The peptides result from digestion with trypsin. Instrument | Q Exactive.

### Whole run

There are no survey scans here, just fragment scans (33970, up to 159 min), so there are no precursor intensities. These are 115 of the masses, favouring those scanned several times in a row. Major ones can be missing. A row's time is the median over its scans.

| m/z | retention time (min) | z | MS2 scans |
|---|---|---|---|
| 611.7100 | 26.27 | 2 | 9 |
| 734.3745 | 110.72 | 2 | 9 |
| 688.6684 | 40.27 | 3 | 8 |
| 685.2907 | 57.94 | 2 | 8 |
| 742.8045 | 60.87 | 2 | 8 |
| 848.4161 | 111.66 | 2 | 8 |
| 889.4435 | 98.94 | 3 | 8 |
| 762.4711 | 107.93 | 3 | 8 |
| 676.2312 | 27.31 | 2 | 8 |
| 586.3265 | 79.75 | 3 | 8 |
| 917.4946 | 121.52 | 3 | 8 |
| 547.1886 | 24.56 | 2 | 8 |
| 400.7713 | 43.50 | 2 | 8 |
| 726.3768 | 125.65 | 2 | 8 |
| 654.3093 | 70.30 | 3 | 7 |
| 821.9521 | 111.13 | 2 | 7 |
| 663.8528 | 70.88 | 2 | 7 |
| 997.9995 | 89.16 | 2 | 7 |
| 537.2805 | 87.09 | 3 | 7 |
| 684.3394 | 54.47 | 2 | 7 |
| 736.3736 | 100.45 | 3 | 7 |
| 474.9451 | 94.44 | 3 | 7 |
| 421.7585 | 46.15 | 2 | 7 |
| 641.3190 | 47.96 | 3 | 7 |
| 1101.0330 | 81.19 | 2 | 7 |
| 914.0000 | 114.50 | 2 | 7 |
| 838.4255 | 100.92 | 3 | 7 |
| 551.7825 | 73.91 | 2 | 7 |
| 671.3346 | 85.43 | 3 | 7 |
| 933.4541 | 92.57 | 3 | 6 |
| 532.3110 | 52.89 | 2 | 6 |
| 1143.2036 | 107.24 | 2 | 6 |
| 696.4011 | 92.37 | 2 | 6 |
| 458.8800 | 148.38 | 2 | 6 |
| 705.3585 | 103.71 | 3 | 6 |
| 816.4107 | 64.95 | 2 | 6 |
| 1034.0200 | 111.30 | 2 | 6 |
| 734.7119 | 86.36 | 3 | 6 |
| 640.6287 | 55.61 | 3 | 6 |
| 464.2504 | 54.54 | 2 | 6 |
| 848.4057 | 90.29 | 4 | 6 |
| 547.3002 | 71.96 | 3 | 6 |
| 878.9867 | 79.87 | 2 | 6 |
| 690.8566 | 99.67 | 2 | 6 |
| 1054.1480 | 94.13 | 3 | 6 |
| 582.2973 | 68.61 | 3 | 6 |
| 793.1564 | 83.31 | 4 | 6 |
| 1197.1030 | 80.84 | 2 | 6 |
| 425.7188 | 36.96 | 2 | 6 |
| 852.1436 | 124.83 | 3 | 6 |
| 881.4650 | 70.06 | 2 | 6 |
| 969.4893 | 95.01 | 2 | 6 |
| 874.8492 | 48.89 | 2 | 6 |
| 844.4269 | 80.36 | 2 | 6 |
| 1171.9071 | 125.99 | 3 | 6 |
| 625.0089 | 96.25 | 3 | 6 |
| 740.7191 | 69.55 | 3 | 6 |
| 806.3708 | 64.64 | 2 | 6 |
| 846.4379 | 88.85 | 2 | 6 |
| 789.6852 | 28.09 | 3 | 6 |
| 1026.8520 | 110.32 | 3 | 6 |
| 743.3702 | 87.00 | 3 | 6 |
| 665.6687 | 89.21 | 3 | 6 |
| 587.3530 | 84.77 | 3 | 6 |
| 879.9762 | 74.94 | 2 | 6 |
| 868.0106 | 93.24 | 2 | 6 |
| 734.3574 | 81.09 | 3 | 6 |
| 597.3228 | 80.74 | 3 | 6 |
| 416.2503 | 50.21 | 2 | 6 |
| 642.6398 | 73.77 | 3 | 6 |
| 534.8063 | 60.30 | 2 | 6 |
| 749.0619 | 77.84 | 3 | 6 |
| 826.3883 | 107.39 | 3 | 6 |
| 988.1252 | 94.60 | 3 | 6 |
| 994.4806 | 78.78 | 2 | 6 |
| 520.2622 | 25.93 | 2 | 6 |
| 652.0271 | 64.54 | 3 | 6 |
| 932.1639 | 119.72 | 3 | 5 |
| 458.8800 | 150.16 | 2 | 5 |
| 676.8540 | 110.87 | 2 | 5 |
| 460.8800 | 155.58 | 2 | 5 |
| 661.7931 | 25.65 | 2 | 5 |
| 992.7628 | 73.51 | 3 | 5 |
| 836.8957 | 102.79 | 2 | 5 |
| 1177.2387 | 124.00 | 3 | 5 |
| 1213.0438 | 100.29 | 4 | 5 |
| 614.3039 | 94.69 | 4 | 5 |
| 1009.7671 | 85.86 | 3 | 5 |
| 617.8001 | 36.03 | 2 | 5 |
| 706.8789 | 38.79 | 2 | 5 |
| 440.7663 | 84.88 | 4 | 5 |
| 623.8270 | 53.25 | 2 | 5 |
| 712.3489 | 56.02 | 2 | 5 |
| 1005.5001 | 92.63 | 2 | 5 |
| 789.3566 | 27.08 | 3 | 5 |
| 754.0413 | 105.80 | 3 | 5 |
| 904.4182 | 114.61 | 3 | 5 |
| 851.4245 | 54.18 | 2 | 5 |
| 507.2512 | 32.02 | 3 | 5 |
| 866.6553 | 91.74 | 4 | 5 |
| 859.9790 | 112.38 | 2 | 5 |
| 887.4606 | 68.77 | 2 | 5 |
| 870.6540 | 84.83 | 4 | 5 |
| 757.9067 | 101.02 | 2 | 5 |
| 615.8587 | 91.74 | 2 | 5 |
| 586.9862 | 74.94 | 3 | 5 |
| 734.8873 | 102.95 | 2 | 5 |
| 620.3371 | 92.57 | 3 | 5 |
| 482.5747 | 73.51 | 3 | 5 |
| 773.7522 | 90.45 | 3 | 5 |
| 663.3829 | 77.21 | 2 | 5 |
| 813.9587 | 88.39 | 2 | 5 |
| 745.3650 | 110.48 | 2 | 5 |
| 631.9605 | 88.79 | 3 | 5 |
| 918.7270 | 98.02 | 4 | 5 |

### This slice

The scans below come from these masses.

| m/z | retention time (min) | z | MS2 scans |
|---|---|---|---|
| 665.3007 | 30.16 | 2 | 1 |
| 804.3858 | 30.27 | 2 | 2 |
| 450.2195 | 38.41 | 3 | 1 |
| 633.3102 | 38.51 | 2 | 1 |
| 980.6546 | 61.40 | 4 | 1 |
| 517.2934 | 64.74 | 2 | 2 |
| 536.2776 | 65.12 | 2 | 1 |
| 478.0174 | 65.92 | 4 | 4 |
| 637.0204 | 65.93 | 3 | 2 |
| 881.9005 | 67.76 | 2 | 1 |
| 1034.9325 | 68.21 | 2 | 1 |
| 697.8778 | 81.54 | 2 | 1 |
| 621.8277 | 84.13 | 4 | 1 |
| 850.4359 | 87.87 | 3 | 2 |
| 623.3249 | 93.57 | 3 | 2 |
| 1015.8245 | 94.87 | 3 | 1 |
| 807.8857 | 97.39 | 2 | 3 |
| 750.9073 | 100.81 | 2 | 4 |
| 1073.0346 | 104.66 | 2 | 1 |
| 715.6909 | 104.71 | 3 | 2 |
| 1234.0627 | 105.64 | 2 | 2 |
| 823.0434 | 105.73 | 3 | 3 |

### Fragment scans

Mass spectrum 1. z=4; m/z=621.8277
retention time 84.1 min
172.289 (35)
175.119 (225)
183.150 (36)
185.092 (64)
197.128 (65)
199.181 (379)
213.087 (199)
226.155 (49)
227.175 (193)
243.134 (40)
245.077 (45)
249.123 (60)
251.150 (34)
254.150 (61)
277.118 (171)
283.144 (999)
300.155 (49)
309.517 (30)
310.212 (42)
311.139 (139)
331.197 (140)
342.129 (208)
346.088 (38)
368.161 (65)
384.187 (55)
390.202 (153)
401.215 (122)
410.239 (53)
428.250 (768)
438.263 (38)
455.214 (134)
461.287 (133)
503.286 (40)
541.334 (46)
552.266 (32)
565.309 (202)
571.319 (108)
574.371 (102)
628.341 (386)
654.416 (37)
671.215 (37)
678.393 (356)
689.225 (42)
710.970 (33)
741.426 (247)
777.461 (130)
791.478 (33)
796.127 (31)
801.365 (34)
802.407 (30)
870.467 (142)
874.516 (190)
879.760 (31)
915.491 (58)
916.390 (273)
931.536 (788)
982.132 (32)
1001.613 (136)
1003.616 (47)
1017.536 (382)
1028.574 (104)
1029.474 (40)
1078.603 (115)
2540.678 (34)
Peaks accounted for: y4 428.250, b8 916.390, y3 331.197, y9 1001.613, y4-H2O 410.239, y5 541.334, b9 1029.474, y6 654.416, b7 801.365, y7 791.478
Proposed peptides:
- VKLDDDDDLPDELPIHLIPPSK [probable, 90%]

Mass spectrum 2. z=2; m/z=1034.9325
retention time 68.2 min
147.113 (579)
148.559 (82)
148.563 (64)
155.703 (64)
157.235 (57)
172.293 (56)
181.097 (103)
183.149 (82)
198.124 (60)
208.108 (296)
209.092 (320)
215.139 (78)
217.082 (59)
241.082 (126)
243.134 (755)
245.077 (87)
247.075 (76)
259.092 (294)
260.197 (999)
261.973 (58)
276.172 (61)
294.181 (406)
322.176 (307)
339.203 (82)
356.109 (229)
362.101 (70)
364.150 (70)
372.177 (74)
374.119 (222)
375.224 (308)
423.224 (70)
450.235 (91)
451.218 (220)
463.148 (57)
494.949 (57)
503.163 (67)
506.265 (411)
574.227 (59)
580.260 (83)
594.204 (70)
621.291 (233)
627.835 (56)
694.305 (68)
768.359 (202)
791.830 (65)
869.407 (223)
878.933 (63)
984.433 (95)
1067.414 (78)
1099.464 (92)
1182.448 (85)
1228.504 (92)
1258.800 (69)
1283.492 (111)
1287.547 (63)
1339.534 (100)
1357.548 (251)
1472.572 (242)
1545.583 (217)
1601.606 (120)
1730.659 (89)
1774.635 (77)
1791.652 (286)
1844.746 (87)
Peaks accounted for: y2 260.197, int. IE 243.134, y1 147.113, y4 506.265, b2-NH3 209.092, y3 375.224, b3-NH3 322.176, b2-H2O 208.108, int. EE 259.092, b15-H2O 1791.652, y11 1357.548, y12 1472.572, y5 621.291, int. EED-H2O 356.109, y7 869.407, int. EED 374.119, b4-NH3 451.218, b13-H2O 1545.583, y6 768.359, int. EE-H2O 241.082, y13 1601.606, b11-H2O 1283.492, y11-H2O 1339.534, y8 984.433, y9 1099.464, y10 1228.504, b4-H2O 450.235, y14 1730.659, int. ED 245.077, b10-H2O 1182.448, b5-NH3 580.260, b3 339.203, b9-H2O 1067.414, int. IE-CO 215.139, int. DM 247.075, int. IEE 372.177, int. DTF 364.150, int. DMD 362.101, b6-H2O 694.305, int. EEDE 503.163, a2 198.124, int. DT 217.082
Proposed peptides:
- QPIEEDEEDDTFDMDIK [confident, 99%]

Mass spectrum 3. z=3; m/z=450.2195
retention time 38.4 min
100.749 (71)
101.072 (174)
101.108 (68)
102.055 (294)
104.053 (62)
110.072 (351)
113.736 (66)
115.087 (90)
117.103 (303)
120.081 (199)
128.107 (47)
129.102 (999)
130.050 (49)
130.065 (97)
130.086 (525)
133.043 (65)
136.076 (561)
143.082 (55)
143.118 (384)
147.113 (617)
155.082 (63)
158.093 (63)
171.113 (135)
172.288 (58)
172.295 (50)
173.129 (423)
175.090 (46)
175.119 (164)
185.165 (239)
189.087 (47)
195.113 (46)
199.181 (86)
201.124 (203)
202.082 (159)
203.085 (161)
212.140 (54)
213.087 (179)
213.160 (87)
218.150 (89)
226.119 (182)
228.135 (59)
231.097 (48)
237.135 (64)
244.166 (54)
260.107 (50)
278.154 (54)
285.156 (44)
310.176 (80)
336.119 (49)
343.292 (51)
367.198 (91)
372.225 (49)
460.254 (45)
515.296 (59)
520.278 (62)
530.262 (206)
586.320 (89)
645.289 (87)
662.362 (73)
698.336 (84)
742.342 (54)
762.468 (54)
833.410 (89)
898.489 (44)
Peaks accounted for: y1-H2O 129.102, y1 147.113, Y immonium 136.076, y1-NH3 130.086, E immonium 102.055, y4 530.262, y3 367.198, y5 645.289, y2 310.176, a1 101.108, b4 520.278, y6 742.342, int. DYG 336.119
Proposed peptides:
- KYVESPDYGYK [confident, 99%]

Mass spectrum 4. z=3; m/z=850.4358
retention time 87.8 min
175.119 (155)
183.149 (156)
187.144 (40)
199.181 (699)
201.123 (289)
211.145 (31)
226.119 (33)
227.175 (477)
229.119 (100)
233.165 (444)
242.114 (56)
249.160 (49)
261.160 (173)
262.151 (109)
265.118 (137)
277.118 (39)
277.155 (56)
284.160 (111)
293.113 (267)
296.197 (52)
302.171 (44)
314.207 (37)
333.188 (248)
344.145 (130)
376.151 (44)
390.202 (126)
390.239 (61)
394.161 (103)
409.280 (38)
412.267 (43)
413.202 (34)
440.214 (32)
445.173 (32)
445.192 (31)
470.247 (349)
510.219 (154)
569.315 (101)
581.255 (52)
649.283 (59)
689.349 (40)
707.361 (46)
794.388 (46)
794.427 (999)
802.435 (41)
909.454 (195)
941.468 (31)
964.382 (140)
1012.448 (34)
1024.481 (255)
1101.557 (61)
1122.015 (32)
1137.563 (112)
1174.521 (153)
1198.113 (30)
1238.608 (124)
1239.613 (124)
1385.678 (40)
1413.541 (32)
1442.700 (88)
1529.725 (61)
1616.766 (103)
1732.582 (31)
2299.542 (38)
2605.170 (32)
Peaks accounted for: y7 794.427, a2 199.181, b2 227.175, y4 470.247, int. SL 201.123, int. YE 293.113, y9 1024.481, y3 333.188, y8 909.454, y1 175.119, int. YE-CO 265.118, int. LDD 344.145, y11 isotope 1239.613, y11 1238.608, y10 1137.563, int. TSL-H2O 284.160, y2 262.151, y15 1616.766, int. YET 394.161, y5 569.315, int. LD 229.119, y13 1442.700, b3 390.239, y14 1529.725, int. LY 277.155, int. SLL-H2O 296.197, int. LY-CO 249.160, b6 707.361, int. YET-H2O 376.151, int. TSL 302.171, b7-H2O 802.435, y12 1385.678, b6-H2O 689.349, int. SLL 314.207, int. PQ 226.119, int. DPQV 440.214, int. TLDD 445.192
Proposed peptides:
- LLYETSLLSSGFTLDDPQVHASR [confident, 99%]

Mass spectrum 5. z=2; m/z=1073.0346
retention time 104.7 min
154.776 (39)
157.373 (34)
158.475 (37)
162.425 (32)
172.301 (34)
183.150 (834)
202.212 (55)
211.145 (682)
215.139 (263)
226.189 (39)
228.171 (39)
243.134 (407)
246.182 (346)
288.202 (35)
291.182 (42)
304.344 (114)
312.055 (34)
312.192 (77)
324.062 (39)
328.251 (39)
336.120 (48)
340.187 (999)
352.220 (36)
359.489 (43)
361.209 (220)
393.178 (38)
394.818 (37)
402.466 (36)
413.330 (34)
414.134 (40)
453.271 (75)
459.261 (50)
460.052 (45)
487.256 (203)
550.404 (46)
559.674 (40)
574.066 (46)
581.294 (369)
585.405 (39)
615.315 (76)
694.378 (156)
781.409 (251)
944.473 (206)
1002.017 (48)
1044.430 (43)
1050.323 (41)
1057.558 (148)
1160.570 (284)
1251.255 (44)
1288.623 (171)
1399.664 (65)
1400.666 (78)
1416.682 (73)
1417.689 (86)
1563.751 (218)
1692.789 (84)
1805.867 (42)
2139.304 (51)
Peaks accounted for: b3 340.187, int. PL-CO 183.150, int. PL 211.145, b2 243.134, y5 581.294, y2 246.182, y10 1160.570, a2 215.139, y7 781.409, y3 361.209, y13 1563.751, y8 944.473, int. PLEF 487.256, y11 1288.623, y6 694.378, y9 1057.558, y12 isotope 1417.689, y14 1692.789, y12-NH3 isotope 1400.666, a3 312.192, int. PLEFQ 615.315, b4 453.271, y12 1416.682, y12-NH3 1399.664, int. GYD 336.120, y15 1805.867, y2-H2O 228.171
Proposed peptides:
- LEPLEFQQCLYSLGYDVK [confident, 99%]

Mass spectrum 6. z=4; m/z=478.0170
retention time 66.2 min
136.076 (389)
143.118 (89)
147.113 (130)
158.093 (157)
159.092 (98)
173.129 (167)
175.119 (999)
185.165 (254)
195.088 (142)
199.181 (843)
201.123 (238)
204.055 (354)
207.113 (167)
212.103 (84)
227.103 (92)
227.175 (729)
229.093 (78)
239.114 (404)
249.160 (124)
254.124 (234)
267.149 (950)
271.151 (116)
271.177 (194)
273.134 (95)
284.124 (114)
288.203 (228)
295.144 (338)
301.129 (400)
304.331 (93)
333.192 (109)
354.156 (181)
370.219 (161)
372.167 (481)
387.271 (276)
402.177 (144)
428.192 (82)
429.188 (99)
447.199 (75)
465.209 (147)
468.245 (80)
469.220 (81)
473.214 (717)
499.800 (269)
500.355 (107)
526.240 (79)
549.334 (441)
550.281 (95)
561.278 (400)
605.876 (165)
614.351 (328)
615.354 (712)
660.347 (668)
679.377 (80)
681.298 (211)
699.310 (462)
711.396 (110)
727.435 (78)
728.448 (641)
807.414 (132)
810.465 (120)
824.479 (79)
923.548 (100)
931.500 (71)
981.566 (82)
Peaks accounted for: y1 175.119, b4 473.214, y6 728.448, b3 372.167, b6 699.310, y9^2 549.334, Y immonium 136.076, y3 387.271, y8^2 499.800, y2 288.203, b6-H2O 681.298, y2-NH3 271.177, b3-H2O 354.156, a2 207.113, y10^2 605.876, int. VNR 370.219, y1-NH3 158.093, int. HTPE 465.209, int. YHT 402.177, y4 500.355, y8-NH3 981.566
Proposed peptides:
- AYHTPEIVNRPMLVLR [confident, 99%]

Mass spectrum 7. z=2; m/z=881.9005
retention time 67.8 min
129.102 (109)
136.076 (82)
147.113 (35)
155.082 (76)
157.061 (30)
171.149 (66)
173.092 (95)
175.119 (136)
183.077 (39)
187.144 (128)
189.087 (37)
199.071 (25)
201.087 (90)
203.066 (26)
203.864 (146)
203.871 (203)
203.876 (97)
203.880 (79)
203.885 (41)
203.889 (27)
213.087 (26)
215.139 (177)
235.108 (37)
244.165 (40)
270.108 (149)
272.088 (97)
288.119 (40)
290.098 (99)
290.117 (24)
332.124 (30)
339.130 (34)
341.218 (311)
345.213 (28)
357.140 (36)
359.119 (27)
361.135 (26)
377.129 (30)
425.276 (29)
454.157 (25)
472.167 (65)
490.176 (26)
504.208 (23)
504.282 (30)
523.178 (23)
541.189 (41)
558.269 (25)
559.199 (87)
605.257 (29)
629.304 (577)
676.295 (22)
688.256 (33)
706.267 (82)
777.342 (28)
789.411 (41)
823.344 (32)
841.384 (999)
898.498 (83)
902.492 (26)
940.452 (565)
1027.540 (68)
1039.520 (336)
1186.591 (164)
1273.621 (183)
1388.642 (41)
Peaks accounted for: y7 841.384, y5 629.304, y8 940.452, y9 1039.520, y11 1273.621, y10 1186.591, b3-H2O 270.108, y1 175.119, int. SSD 290.098, int. SSD-H2O 272.088, a2 173.092, b2 201.087, b6-H2O 559.199, b7-H2O 706.267, Y immonium 136.076, b5-H2O 472.167, y12 1388.642, b3 288.119, b2-H2O 183.077, int. SF 235.108, b4-H2O 357.140, b8 823.344, int. SSDS 377.129, int. PD 213.087, int. ASSD 361.135, int. SD 203.066, b5 490.176, y4 558.269, int. PDAGY 504.208
Proposed peptides:
- EASSDSFVVPDAGYYR [confident, 99%]

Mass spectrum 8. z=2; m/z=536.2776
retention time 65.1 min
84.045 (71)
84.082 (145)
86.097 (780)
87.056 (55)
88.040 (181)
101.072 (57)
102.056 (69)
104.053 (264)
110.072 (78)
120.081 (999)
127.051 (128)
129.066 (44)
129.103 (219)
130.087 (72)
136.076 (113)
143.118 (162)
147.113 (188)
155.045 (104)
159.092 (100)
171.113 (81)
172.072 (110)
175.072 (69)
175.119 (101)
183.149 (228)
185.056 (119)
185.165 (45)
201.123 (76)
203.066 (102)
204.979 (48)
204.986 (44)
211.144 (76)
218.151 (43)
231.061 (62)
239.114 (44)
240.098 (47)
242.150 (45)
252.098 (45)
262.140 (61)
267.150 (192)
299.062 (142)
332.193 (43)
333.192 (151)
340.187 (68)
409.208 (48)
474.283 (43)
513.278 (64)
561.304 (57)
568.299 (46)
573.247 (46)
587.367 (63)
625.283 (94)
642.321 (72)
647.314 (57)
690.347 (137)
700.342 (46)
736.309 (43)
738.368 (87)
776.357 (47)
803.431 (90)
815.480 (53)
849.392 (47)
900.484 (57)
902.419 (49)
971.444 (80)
Peaks accounted for: L/I immonium 86.097, y1-H2O 129.103, y1 147.113, y2 333.192, K-NH3 immonium 84.082, y5 690.347, b2 172.072, b2-NH3 155.045, W immonium 159.092, y6 803.431, y1-NH3 130.087, E-H2O immonium 84.045, E immonium 102.056, int. PLE 340.187, y4 561.304, y7 900.484, N immonium 87.056, int. PLEVE 568.299, b3-NH3 252.098
Proposed peptides:
- GNPLEVEWK [confident, 99%]

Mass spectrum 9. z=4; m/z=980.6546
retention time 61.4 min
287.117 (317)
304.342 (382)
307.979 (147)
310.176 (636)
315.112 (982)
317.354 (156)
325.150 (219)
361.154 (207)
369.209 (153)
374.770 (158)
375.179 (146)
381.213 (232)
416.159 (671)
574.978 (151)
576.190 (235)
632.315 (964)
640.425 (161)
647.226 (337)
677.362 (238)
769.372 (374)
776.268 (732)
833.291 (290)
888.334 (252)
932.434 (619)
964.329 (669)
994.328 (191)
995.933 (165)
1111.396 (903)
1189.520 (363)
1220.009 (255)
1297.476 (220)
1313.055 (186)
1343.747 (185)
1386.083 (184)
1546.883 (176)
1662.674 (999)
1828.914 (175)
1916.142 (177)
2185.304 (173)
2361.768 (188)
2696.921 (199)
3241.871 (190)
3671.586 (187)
Peaks accounted for: y14 1662.674, int. PGC(cam) 315.112, y6 632.315, int. PGC(cam)T 416.159, y2 310.176, y8 932.434, y7 769.372, y10 1189.520, int. PGC(cam)TC(cam)A 647.226, int. PGC(cam)TC(cam) 576.190, y3 381.213, int. TC(cam)V 361.154
Proposed peptides:
- SVPGC(cam)TC(cam)AEGMFWNGDTC(cam)VKPESC(cam)PC(cam)YHGGHAYK [possible, 60%]

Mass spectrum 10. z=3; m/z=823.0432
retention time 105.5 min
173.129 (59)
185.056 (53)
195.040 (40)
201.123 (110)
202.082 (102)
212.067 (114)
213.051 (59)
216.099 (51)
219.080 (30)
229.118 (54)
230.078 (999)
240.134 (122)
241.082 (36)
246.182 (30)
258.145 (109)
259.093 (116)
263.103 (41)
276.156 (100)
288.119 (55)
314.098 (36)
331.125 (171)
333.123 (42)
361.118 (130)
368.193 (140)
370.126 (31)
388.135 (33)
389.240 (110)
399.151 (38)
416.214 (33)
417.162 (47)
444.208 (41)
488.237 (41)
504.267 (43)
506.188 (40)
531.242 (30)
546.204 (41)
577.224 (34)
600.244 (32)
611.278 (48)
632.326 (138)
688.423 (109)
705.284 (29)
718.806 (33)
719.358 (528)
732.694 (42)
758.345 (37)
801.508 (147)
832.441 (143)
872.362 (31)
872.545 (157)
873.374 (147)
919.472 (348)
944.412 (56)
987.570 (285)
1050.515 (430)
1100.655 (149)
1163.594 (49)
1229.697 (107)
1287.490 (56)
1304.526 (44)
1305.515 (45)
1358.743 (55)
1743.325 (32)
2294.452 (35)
Peaks accounted for: b2 230.078, y6 719.358, y9 1050.515, y8 919.472, int. SQD 331.125, y7 832.441, int. PAAQ 368.193, y5 632.326, b3 361.118, int. PAA 240.134, b2-H2O 212.067, int. SI 201.123, y3 389.240, y2-H2O 258.145, a2 202.082, y2 276.156, b2-NH3 213.051, int. SI-CO 173.129, b12-NH3 1287.490, int. DI 229.118, int. SQ 216.099, y10 1163.594, int. PAAQNE 611.278, b12 1304.526, y4 504.267, a3 333.123, int. FD 263.103, int. ISQD 444.208, int. NEFD 506.188, int. SISQ 416.214, b6 600.244, int. MS 219.080
Proposed peptides:
- DNMPAAQNEFDAIMSISQDIEK [confident, 99%]

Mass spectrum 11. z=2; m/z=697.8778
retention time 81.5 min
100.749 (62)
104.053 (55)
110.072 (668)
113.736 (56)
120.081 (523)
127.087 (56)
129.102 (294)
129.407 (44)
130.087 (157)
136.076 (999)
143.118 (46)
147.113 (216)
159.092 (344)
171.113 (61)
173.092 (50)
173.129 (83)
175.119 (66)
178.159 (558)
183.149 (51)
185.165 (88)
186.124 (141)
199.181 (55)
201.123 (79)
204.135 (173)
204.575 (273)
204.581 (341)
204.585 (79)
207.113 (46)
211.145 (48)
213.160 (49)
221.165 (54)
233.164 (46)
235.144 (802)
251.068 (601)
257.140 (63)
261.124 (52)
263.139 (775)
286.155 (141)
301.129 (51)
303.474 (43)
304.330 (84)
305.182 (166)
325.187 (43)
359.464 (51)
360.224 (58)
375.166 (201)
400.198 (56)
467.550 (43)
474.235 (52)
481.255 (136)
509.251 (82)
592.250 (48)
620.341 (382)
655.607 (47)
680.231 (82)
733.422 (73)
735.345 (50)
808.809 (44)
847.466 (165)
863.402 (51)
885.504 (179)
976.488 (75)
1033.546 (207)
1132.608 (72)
Peaks accounted for: Y immonium 136.076, a2 235.144, b2 263.139, y5 620.341, W immonium 159.092, y1-H2O 129.102, y1 147.113, y8 1033.546, int. PYN 375.166, y7 847.466, y1-NH3 130.087, y6 733.422, y9 1132.608, y3 360.224, int. VWN 400.198, int. PYNV 474.235, int. NLP 325.187
Proposed peptides:
- VYVWNLPYNVK [confident, 99%]

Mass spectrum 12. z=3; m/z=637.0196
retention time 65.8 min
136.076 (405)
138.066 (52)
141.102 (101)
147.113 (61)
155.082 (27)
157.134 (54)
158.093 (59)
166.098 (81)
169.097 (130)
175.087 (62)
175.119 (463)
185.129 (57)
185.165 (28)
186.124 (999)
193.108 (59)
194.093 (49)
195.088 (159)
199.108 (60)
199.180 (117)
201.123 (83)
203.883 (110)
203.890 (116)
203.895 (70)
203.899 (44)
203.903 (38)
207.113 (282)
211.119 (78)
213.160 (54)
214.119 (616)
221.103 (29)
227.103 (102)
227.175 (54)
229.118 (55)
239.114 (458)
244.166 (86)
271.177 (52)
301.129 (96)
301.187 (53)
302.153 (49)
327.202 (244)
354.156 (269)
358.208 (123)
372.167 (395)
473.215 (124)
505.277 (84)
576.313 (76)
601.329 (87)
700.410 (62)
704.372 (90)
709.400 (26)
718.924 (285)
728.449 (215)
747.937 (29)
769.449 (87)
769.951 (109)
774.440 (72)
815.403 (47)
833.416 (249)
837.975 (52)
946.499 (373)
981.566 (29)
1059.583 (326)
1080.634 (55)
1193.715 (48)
The same neutral mass as scan 6, in a different charge state and at about the same time. Shared peaks include that scan's b3, b4, y1 and y6.
Peaks accounted for: y1 175.119, Y immonium 136.076, b3 372.167, y12^2 718.924, a2 207.113, b3-H2O 354.156, y6 728.449, b4 473.215, y13^2 isotope 769.951, y13^2 769.449, y1-NH3 158.093, y9-NH3 1080.634, y14^2 837.975, y2-NH3 271.177, y10-NH3 1193.715, y8-NH3 981.566, int. PEIVNR 709.400
Proposed peptides:
- AYHTPEIVNRPMLVLR [probable, 90%]
Another precursor seems to contribute: NVIIEQAFGGPK, 2+, precursor 636.85. Ions: y1 147.113, b2 214.119, y2 244.166, y3 301.187, b3 327.202, y4 358.208, y5 505.277, y6 576.313, y7 704.372, y8 833.416, y9 946.499, y10 1059.583

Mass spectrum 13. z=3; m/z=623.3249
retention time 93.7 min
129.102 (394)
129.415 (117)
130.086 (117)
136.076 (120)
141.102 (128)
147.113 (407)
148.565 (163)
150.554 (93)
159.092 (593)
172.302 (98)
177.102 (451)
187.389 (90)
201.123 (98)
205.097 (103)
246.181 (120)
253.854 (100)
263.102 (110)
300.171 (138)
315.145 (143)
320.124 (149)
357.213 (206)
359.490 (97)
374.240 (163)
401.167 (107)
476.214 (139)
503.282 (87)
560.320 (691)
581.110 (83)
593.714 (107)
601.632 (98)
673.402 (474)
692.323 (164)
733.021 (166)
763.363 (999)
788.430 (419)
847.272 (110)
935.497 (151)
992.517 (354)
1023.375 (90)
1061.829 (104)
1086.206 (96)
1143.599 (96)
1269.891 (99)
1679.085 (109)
Peaks accounted for: nothing assigned
Proposed peptides: no confident match

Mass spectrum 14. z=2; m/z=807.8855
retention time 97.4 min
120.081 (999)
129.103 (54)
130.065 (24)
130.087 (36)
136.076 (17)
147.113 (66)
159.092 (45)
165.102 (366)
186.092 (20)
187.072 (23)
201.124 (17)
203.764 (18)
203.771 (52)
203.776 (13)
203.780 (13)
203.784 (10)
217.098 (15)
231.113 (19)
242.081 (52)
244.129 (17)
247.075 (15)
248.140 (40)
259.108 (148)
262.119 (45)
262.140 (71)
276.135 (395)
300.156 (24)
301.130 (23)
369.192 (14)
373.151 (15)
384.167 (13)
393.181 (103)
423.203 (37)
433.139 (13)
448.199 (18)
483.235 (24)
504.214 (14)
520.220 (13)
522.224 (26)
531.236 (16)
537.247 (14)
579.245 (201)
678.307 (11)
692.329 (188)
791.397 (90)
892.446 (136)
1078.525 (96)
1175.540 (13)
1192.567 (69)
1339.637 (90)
Peaks accounted for: F immonium 120.081, b2 276.135, y5 579.245, y6 692.329, b2-NH3 259.108, y8 892.446, y3 393.181, y9 1078.525, y11 1339.637, y7 791.397, y2 262.140, y10 1192.567, y1 147.113, y1-H2O 129.103, int. FN 262.119, W immonium 159.092, a2 248.140, b3 423.203, y1-NH3 130.087, y4 522.224, int. LGQ(deam) 300.156, int. GQ(deam) 187.072, int. NW 301.130, int. FNW 448.199, y2-H2O 244.129, int. TV 201.124, int. MD 247.075, y4-H2O 504.214, b4 537.247, y10-NH3 1175.540, b4-NH3 520.220, int. GQ(deam)MD 433.139
Proposed peptides:
- FQFNWTVLGQ(deam)MDK [confident, 99%]

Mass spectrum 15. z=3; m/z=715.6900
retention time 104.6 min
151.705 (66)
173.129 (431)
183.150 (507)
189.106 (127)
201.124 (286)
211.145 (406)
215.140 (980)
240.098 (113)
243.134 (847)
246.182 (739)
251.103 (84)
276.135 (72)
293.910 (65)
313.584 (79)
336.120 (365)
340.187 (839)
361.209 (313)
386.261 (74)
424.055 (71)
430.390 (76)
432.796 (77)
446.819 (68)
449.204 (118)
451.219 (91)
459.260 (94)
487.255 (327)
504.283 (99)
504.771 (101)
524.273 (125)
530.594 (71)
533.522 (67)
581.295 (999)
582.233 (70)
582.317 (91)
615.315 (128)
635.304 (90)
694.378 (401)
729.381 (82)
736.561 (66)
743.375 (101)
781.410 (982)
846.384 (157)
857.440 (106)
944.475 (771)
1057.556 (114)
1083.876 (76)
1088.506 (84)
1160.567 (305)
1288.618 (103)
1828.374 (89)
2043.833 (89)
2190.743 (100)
Same neutral mass as scan 5, at another charge and at about the same time. Recurring here: scan 5's y3, y5, y6, y7, y8, y9, y10 and y11.
Peaks accounted for: y5 581.295, y7 781.410, a2 215.140, b2 243.134, b3 340.187, y8 944.475, y2 246.182, int. PL-CO 183.150, int. SL-CO 173.129, int. PL 211.145, y6 694.378, int. GYD 336.120, int. PLEF 487.255, y3 361.209, y10 1160.567, int. SL 201.124, int. PLEFQ 615.315, y4 524.273, int. LGYD 449.204, y9 1057.556, b7 857.440, y11 1288.618, int. PLEFQQ 743.375, b5 582.317, int. YS 251.103, b9 1088.506, b6 729.381, int. FQ 276.135
Proposed peptides:
- LEPLEFQQCLYSLGYDVK [confident, 99%]

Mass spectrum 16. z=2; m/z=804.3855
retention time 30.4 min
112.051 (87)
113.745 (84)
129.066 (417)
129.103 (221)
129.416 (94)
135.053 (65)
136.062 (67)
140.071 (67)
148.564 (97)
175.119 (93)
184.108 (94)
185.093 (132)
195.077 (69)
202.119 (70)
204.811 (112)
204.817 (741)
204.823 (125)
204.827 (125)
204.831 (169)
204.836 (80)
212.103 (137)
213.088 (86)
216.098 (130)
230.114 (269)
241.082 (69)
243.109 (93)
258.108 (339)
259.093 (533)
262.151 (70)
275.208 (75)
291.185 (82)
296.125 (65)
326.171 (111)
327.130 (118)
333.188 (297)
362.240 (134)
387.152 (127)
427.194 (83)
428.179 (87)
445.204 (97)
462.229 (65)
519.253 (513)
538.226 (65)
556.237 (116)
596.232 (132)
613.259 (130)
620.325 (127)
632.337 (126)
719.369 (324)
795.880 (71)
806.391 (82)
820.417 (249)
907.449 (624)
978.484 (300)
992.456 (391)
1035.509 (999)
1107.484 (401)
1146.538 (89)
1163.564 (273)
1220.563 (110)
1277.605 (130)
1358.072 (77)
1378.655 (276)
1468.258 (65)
Peaks accounted for: y11 1035.509, y9 907.449, y5 519.253, int. GA 129.066, int. GEA 258.108, y7 719.369, y10 978.484, y3 333.188, y14 1378.655, y12 1163.564, b2 230.114, y8 820.417, b2-H2O 212.103, y13 1277.605, b6-NH3 613.259, int. TN 216.098, y6 632.337, b5-NH3 556.237, b4 445.204, y1 175.119, int. NQ 243.109, b12 1146.538, b4-NH3 428.179, b2-NH3 213.088, b4-H2O 427.194, a2 202.119, y2 262.151, y4 462.229
Proposed peptides:
- QTTNQGASTSLGEASR [confident, 99%]

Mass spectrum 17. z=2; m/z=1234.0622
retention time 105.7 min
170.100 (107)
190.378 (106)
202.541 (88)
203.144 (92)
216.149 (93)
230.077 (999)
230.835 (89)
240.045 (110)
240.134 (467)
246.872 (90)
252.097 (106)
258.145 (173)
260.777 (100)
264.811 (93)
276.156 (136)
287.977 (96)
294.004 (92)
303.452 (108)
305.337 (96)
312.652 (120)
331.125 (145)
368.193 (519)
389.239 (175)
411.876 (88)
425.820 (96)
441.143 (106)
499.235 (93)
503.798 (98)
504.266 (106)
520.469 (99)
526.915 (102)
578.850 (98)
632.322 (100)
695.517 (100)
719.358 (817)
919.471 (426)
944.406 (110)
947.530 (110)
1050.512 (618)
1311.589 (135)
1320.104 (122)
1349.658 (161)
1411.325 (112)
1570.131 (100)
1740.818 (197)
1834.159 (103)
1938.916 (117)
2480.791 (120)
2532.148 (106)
Same neutral mass as scan 10, in a different charge state and at about the same time. Shared peaks include that scan's b2, y2, y3, y4, y5, y6, y8 and y9.
Peaks accounted for: b2 230.077, y6 719.358, y9 1050.512, int. PAAQ 368.193, int. PAA 240.134, y8 919.471, y3 389.239, y2-H2O 258.145, y12 1349.658, int. SQD 331.125, y2 276.156, y17 1938.916, b4-NH3 441.143, y4 504.266, y5 632.322
Proposed peptides:
- DNMPAAQNEFDAIMSISQDIEK [probable, 90%]

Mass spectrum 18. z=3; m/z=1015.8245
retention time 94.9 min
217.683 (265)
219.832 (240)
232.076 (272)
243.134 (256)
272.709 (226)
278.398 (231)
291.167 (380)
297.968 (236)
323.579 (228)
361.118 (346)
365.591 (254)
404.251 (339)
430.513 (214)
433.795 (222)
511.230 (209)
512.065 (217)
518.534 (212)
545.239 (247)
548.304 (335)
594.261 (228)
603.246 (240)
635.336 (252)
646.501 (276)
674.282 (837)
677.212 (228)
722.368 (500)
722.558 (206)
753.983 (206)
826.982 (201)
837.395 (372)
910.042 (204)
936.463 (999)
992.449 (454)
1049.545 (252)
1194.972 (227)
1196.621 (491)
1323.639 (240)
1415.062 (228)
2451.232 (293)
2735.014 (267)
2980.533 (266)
Peaks accounted for: y10 936.463, b6 674.282, y8 722.368, y12 1196.621, y3 291.167, y9 837.395, int. C(cam)EA 361.118, y4 404.251, y6 548.304, y7 635.336, y11 1049.545, b5 545.239
Proposed peptides:
- IC(cam)EAAEPPPC(cam)QTPVDLAFIVDSSGSIGSK [probable, 90%]

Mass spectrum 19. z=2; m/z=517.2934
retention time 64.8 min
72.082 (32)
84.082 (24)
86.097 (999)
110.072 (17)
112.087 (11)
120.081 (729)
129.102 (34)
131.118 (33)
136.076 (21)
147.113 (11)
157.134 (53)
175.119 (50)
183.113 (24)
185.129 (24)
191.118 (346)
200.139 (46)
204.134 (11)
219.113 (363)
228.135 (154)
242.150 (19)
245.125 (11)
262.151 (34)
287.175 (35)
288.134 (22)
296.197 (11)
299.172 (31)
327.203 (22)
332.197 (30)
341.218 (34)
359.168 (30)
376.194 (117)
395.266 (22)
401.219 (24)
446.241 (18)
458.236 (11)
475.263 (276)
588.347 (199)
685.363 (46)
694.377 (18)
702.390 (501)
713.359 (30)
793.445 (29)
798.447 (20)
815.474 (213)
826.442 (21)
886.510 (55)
Peaks accounted for: L/I immonium 86.097, F immonium 120.081, y7 702.390, b2 219.113, a2 191.118, y8 815.474, y6 588.347, int. LN 228.135, y9 886.510, int. AL-CO 157.134, y1 175.119, y7-NH3 685.363, int. LN-CO 200.139, V immonium 72.082, int. ALN 299.172, b3 332.197, int. AL 185.129, y8-NH3 798.447, b4 446.241, R-NH3 immonium 112.087
Proposed peptides:
- FALNASGVVR [probable, 85%]

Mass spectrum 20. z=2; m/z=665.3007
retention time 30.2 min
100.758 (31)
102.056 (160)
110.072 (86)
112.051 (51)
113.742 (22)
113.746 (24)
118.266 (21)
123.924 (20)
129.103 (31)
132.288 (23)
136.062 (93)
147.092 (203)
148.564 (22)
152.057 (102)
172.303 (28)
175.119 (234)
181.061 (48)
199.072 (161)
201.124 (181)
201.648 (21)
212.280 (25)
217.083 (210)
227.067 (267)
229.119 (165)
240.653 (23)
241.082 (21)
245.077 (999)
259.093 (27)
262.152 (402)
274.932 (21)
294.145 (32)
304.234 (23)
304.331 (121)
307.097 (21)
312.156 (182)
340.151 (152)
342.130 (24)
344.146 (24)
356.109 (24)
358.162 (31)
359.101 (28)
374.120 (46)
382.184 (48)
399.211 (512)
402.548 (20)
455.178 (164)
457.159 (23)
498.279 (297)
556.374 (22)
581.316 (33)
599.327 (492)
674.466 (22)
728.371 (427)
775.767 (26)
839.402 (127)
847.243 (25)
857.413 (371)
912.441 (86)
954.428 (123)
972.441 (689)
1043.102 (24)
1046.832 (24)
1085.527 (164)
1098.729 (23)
Peaks accounted for: b2 245.077, y8 972.441, y3 399.211, y5 599.327, y6 728.371, y2 262.152, y7 857.413, y4 498.279, b2-H2O 227.067, y1 175.119, a2 217.083, int. TV 201.124, int. DI 229.119, y9 1085.527, b4-H2O 455.178, a1 102.056, b3-H2O 340.151, y7-H2O 839.402, y8-H2O 954.428, H immonium 110.072, y3-NH3 382.184, int. DEE 374.120, y5-H2O 581.316, b3 358.162, int. EE 259.093, int. DEE-H2O 356.109, int. DID 344.146, int. EE-H2O 241.082
Proposed peptides:
- EDIDEETVHSR [confident, 99%]

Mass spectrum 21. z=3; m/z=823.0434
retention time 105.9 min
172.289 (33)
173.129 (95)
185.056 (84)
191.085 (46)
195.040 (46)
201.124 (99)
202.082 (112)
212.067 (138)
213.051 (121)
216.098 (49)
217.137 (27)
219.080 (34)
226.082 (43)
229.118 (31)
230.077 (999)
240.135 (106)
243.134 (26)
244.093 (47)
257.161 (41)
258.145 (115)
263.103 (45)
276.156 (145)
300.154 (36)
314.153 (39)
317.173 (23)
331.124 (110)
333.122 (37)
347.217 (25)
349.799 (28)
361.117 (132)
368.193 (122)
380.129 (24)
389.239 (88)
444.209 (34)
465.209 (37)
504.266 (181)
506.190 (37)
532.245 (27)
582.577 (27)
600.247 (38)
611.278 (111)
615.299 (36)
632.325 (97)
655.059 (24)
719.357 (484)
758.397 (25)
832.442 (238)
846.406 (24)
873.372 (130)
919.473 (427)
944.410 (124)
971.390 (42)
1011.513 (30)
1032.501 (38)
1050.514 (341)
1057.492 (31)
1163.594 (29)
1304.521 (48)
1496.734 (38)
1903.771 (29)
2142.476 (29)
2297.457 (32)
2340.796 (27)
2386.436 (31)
Same precursor as scan 10 and at about the same time. Recurring here: that scan's y3, y4, y5, y6, y7, y8, y9 and y10.
Peaks accounted for: b2 230.077, y6 719.357, y8 919.473, y9 1050.514, y7 832.442, y4 504.266, y2 276.156, b2-H2O 212.067, b3 361.117, int. PAAQ 368.193, b2-NH3 213.051, y2-H2O 258.145, a2 202.082, int. PAAQNE 611.278, int. SQD 331.124, int. PAA 240.135, int. SI 201.124, y5 632.325, int. SI-CO 173.129, y3 389.239, int. SQ 216.098, b12 1304.521, int. NE 244.093, int. MS-CO 191.085, int. FD 263.103, int. NE-H2O 226.082, b9 971.390, b6 600.247, y13 1496.734, y9-H2O 1032.501, a3 333.122, int. NEFD 506.190, y5-NH3 615.299, int. DAI 300.154, int. ISQD 444.209, int. MS 219.080, int. DI 229.118, y10 1163.594, int. IE 243.134
Proposed peptides:
- DNMPAAQNEFDAIMSISQDIEK [confident, 99%]

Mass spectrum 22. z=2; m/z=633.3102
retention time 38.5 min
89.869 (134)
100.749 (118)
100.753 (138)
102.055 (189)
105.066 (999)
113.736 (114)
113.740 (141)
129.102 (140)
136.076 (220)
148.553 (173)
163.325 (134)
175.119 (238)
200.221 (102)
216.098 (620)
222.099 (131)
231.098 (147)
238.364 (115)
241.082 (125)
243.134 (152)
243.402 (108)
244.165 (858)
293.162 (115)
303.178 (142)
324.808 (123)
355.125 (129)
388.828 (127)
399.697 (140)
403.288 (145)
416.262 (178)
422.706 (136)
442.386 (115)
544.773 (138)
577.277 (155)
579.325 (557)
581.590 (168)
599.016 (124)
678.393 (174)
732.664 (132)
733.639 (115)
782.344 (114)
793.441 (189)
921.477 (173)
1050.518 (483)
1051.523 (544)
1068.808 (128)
Peaks accounted for: b2 216.098, y4 579.325, y8 isotope 1051.523, y8 1050.518, y1 175.119, Y immonium 136.076, E immonium 102.055, y3 416.262, y5 678.393, y7 921.477, y2 303.178
Proposed peptides:
- SQEENVYIQR [confident, 99%]

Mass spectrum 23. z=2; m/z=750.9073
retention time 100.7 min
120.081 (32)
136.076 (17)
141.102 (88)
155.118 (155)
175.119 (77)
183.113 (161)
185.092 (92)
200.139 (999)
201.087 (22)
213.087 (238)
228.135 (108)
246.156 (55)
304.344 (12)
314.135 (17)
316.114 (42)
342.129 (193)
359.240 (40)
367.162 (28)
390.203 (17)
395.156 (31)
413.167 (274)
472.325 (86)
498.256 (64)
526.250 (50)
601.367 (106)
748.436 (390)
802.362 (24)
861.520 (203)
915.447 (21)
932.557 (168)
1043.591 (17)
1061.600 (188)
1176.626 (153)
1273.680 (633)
Peaks accounted for: nothing assigned
Proposed peptides: unknown

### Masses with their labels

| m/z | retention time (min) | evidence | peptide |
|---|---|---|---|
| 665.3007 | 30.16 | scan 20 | EDIDEETVHSR |
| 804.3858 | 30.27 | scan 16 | QTTNQGASTSLGEASR |
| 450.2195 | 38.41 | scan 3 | KYVESPDYGYK |
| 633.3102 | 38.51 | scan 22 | SQEENVYIQR |
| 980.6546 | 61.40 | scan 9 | SVPGC(cam)TC(cam)AEGMFWNGDTC(cam)VKPESC(cam)PC(cam)YHGGHAYK (uncertain) |
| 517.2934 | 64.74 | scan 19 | FALNASGVVR |
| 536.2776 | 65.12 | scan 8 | GNPLEVEWK |
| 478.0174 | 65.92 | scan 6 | AYHTPEIVNRPMLVLR |
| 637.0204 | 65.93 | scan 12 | AYHTPEIVNRPMLVLR |
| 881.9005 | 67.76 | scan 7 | EASSDSFVVPDAGYYR |
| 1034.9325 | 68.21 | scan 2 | QPIEEDEEDDTFDMDIK |
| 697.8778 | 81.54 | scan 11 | VYVWNLPYNVK |
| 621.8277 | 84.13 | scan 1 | VKLDDDDDLPDELPIHLIPPSK |
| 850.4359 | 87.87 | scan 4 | LLYETSLLSSGFTLDDPQVHASR |
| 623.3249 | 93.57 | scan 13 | unassigned |
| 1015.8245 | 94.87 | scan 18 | IC(cam)EAAEPPPC(cam)QTPVDLAFIVDSSGSIGSK |
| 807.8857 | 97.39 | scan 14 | FQFNWTVLGQ(deam)MDK |
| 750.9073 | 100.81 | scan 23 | unassigned |
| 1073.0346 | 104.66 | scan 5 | LEPLEFQQCLYSLGYDVK |
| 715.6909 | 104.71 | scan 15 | LEPLEFQQCLYSLGYDVK |
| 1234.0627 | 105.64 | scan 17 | DNMPAAQNEFDAIMSISQDIEK |
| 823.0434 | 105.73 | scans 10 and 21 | DNMPAAQNEFDAIMSISQDIEK |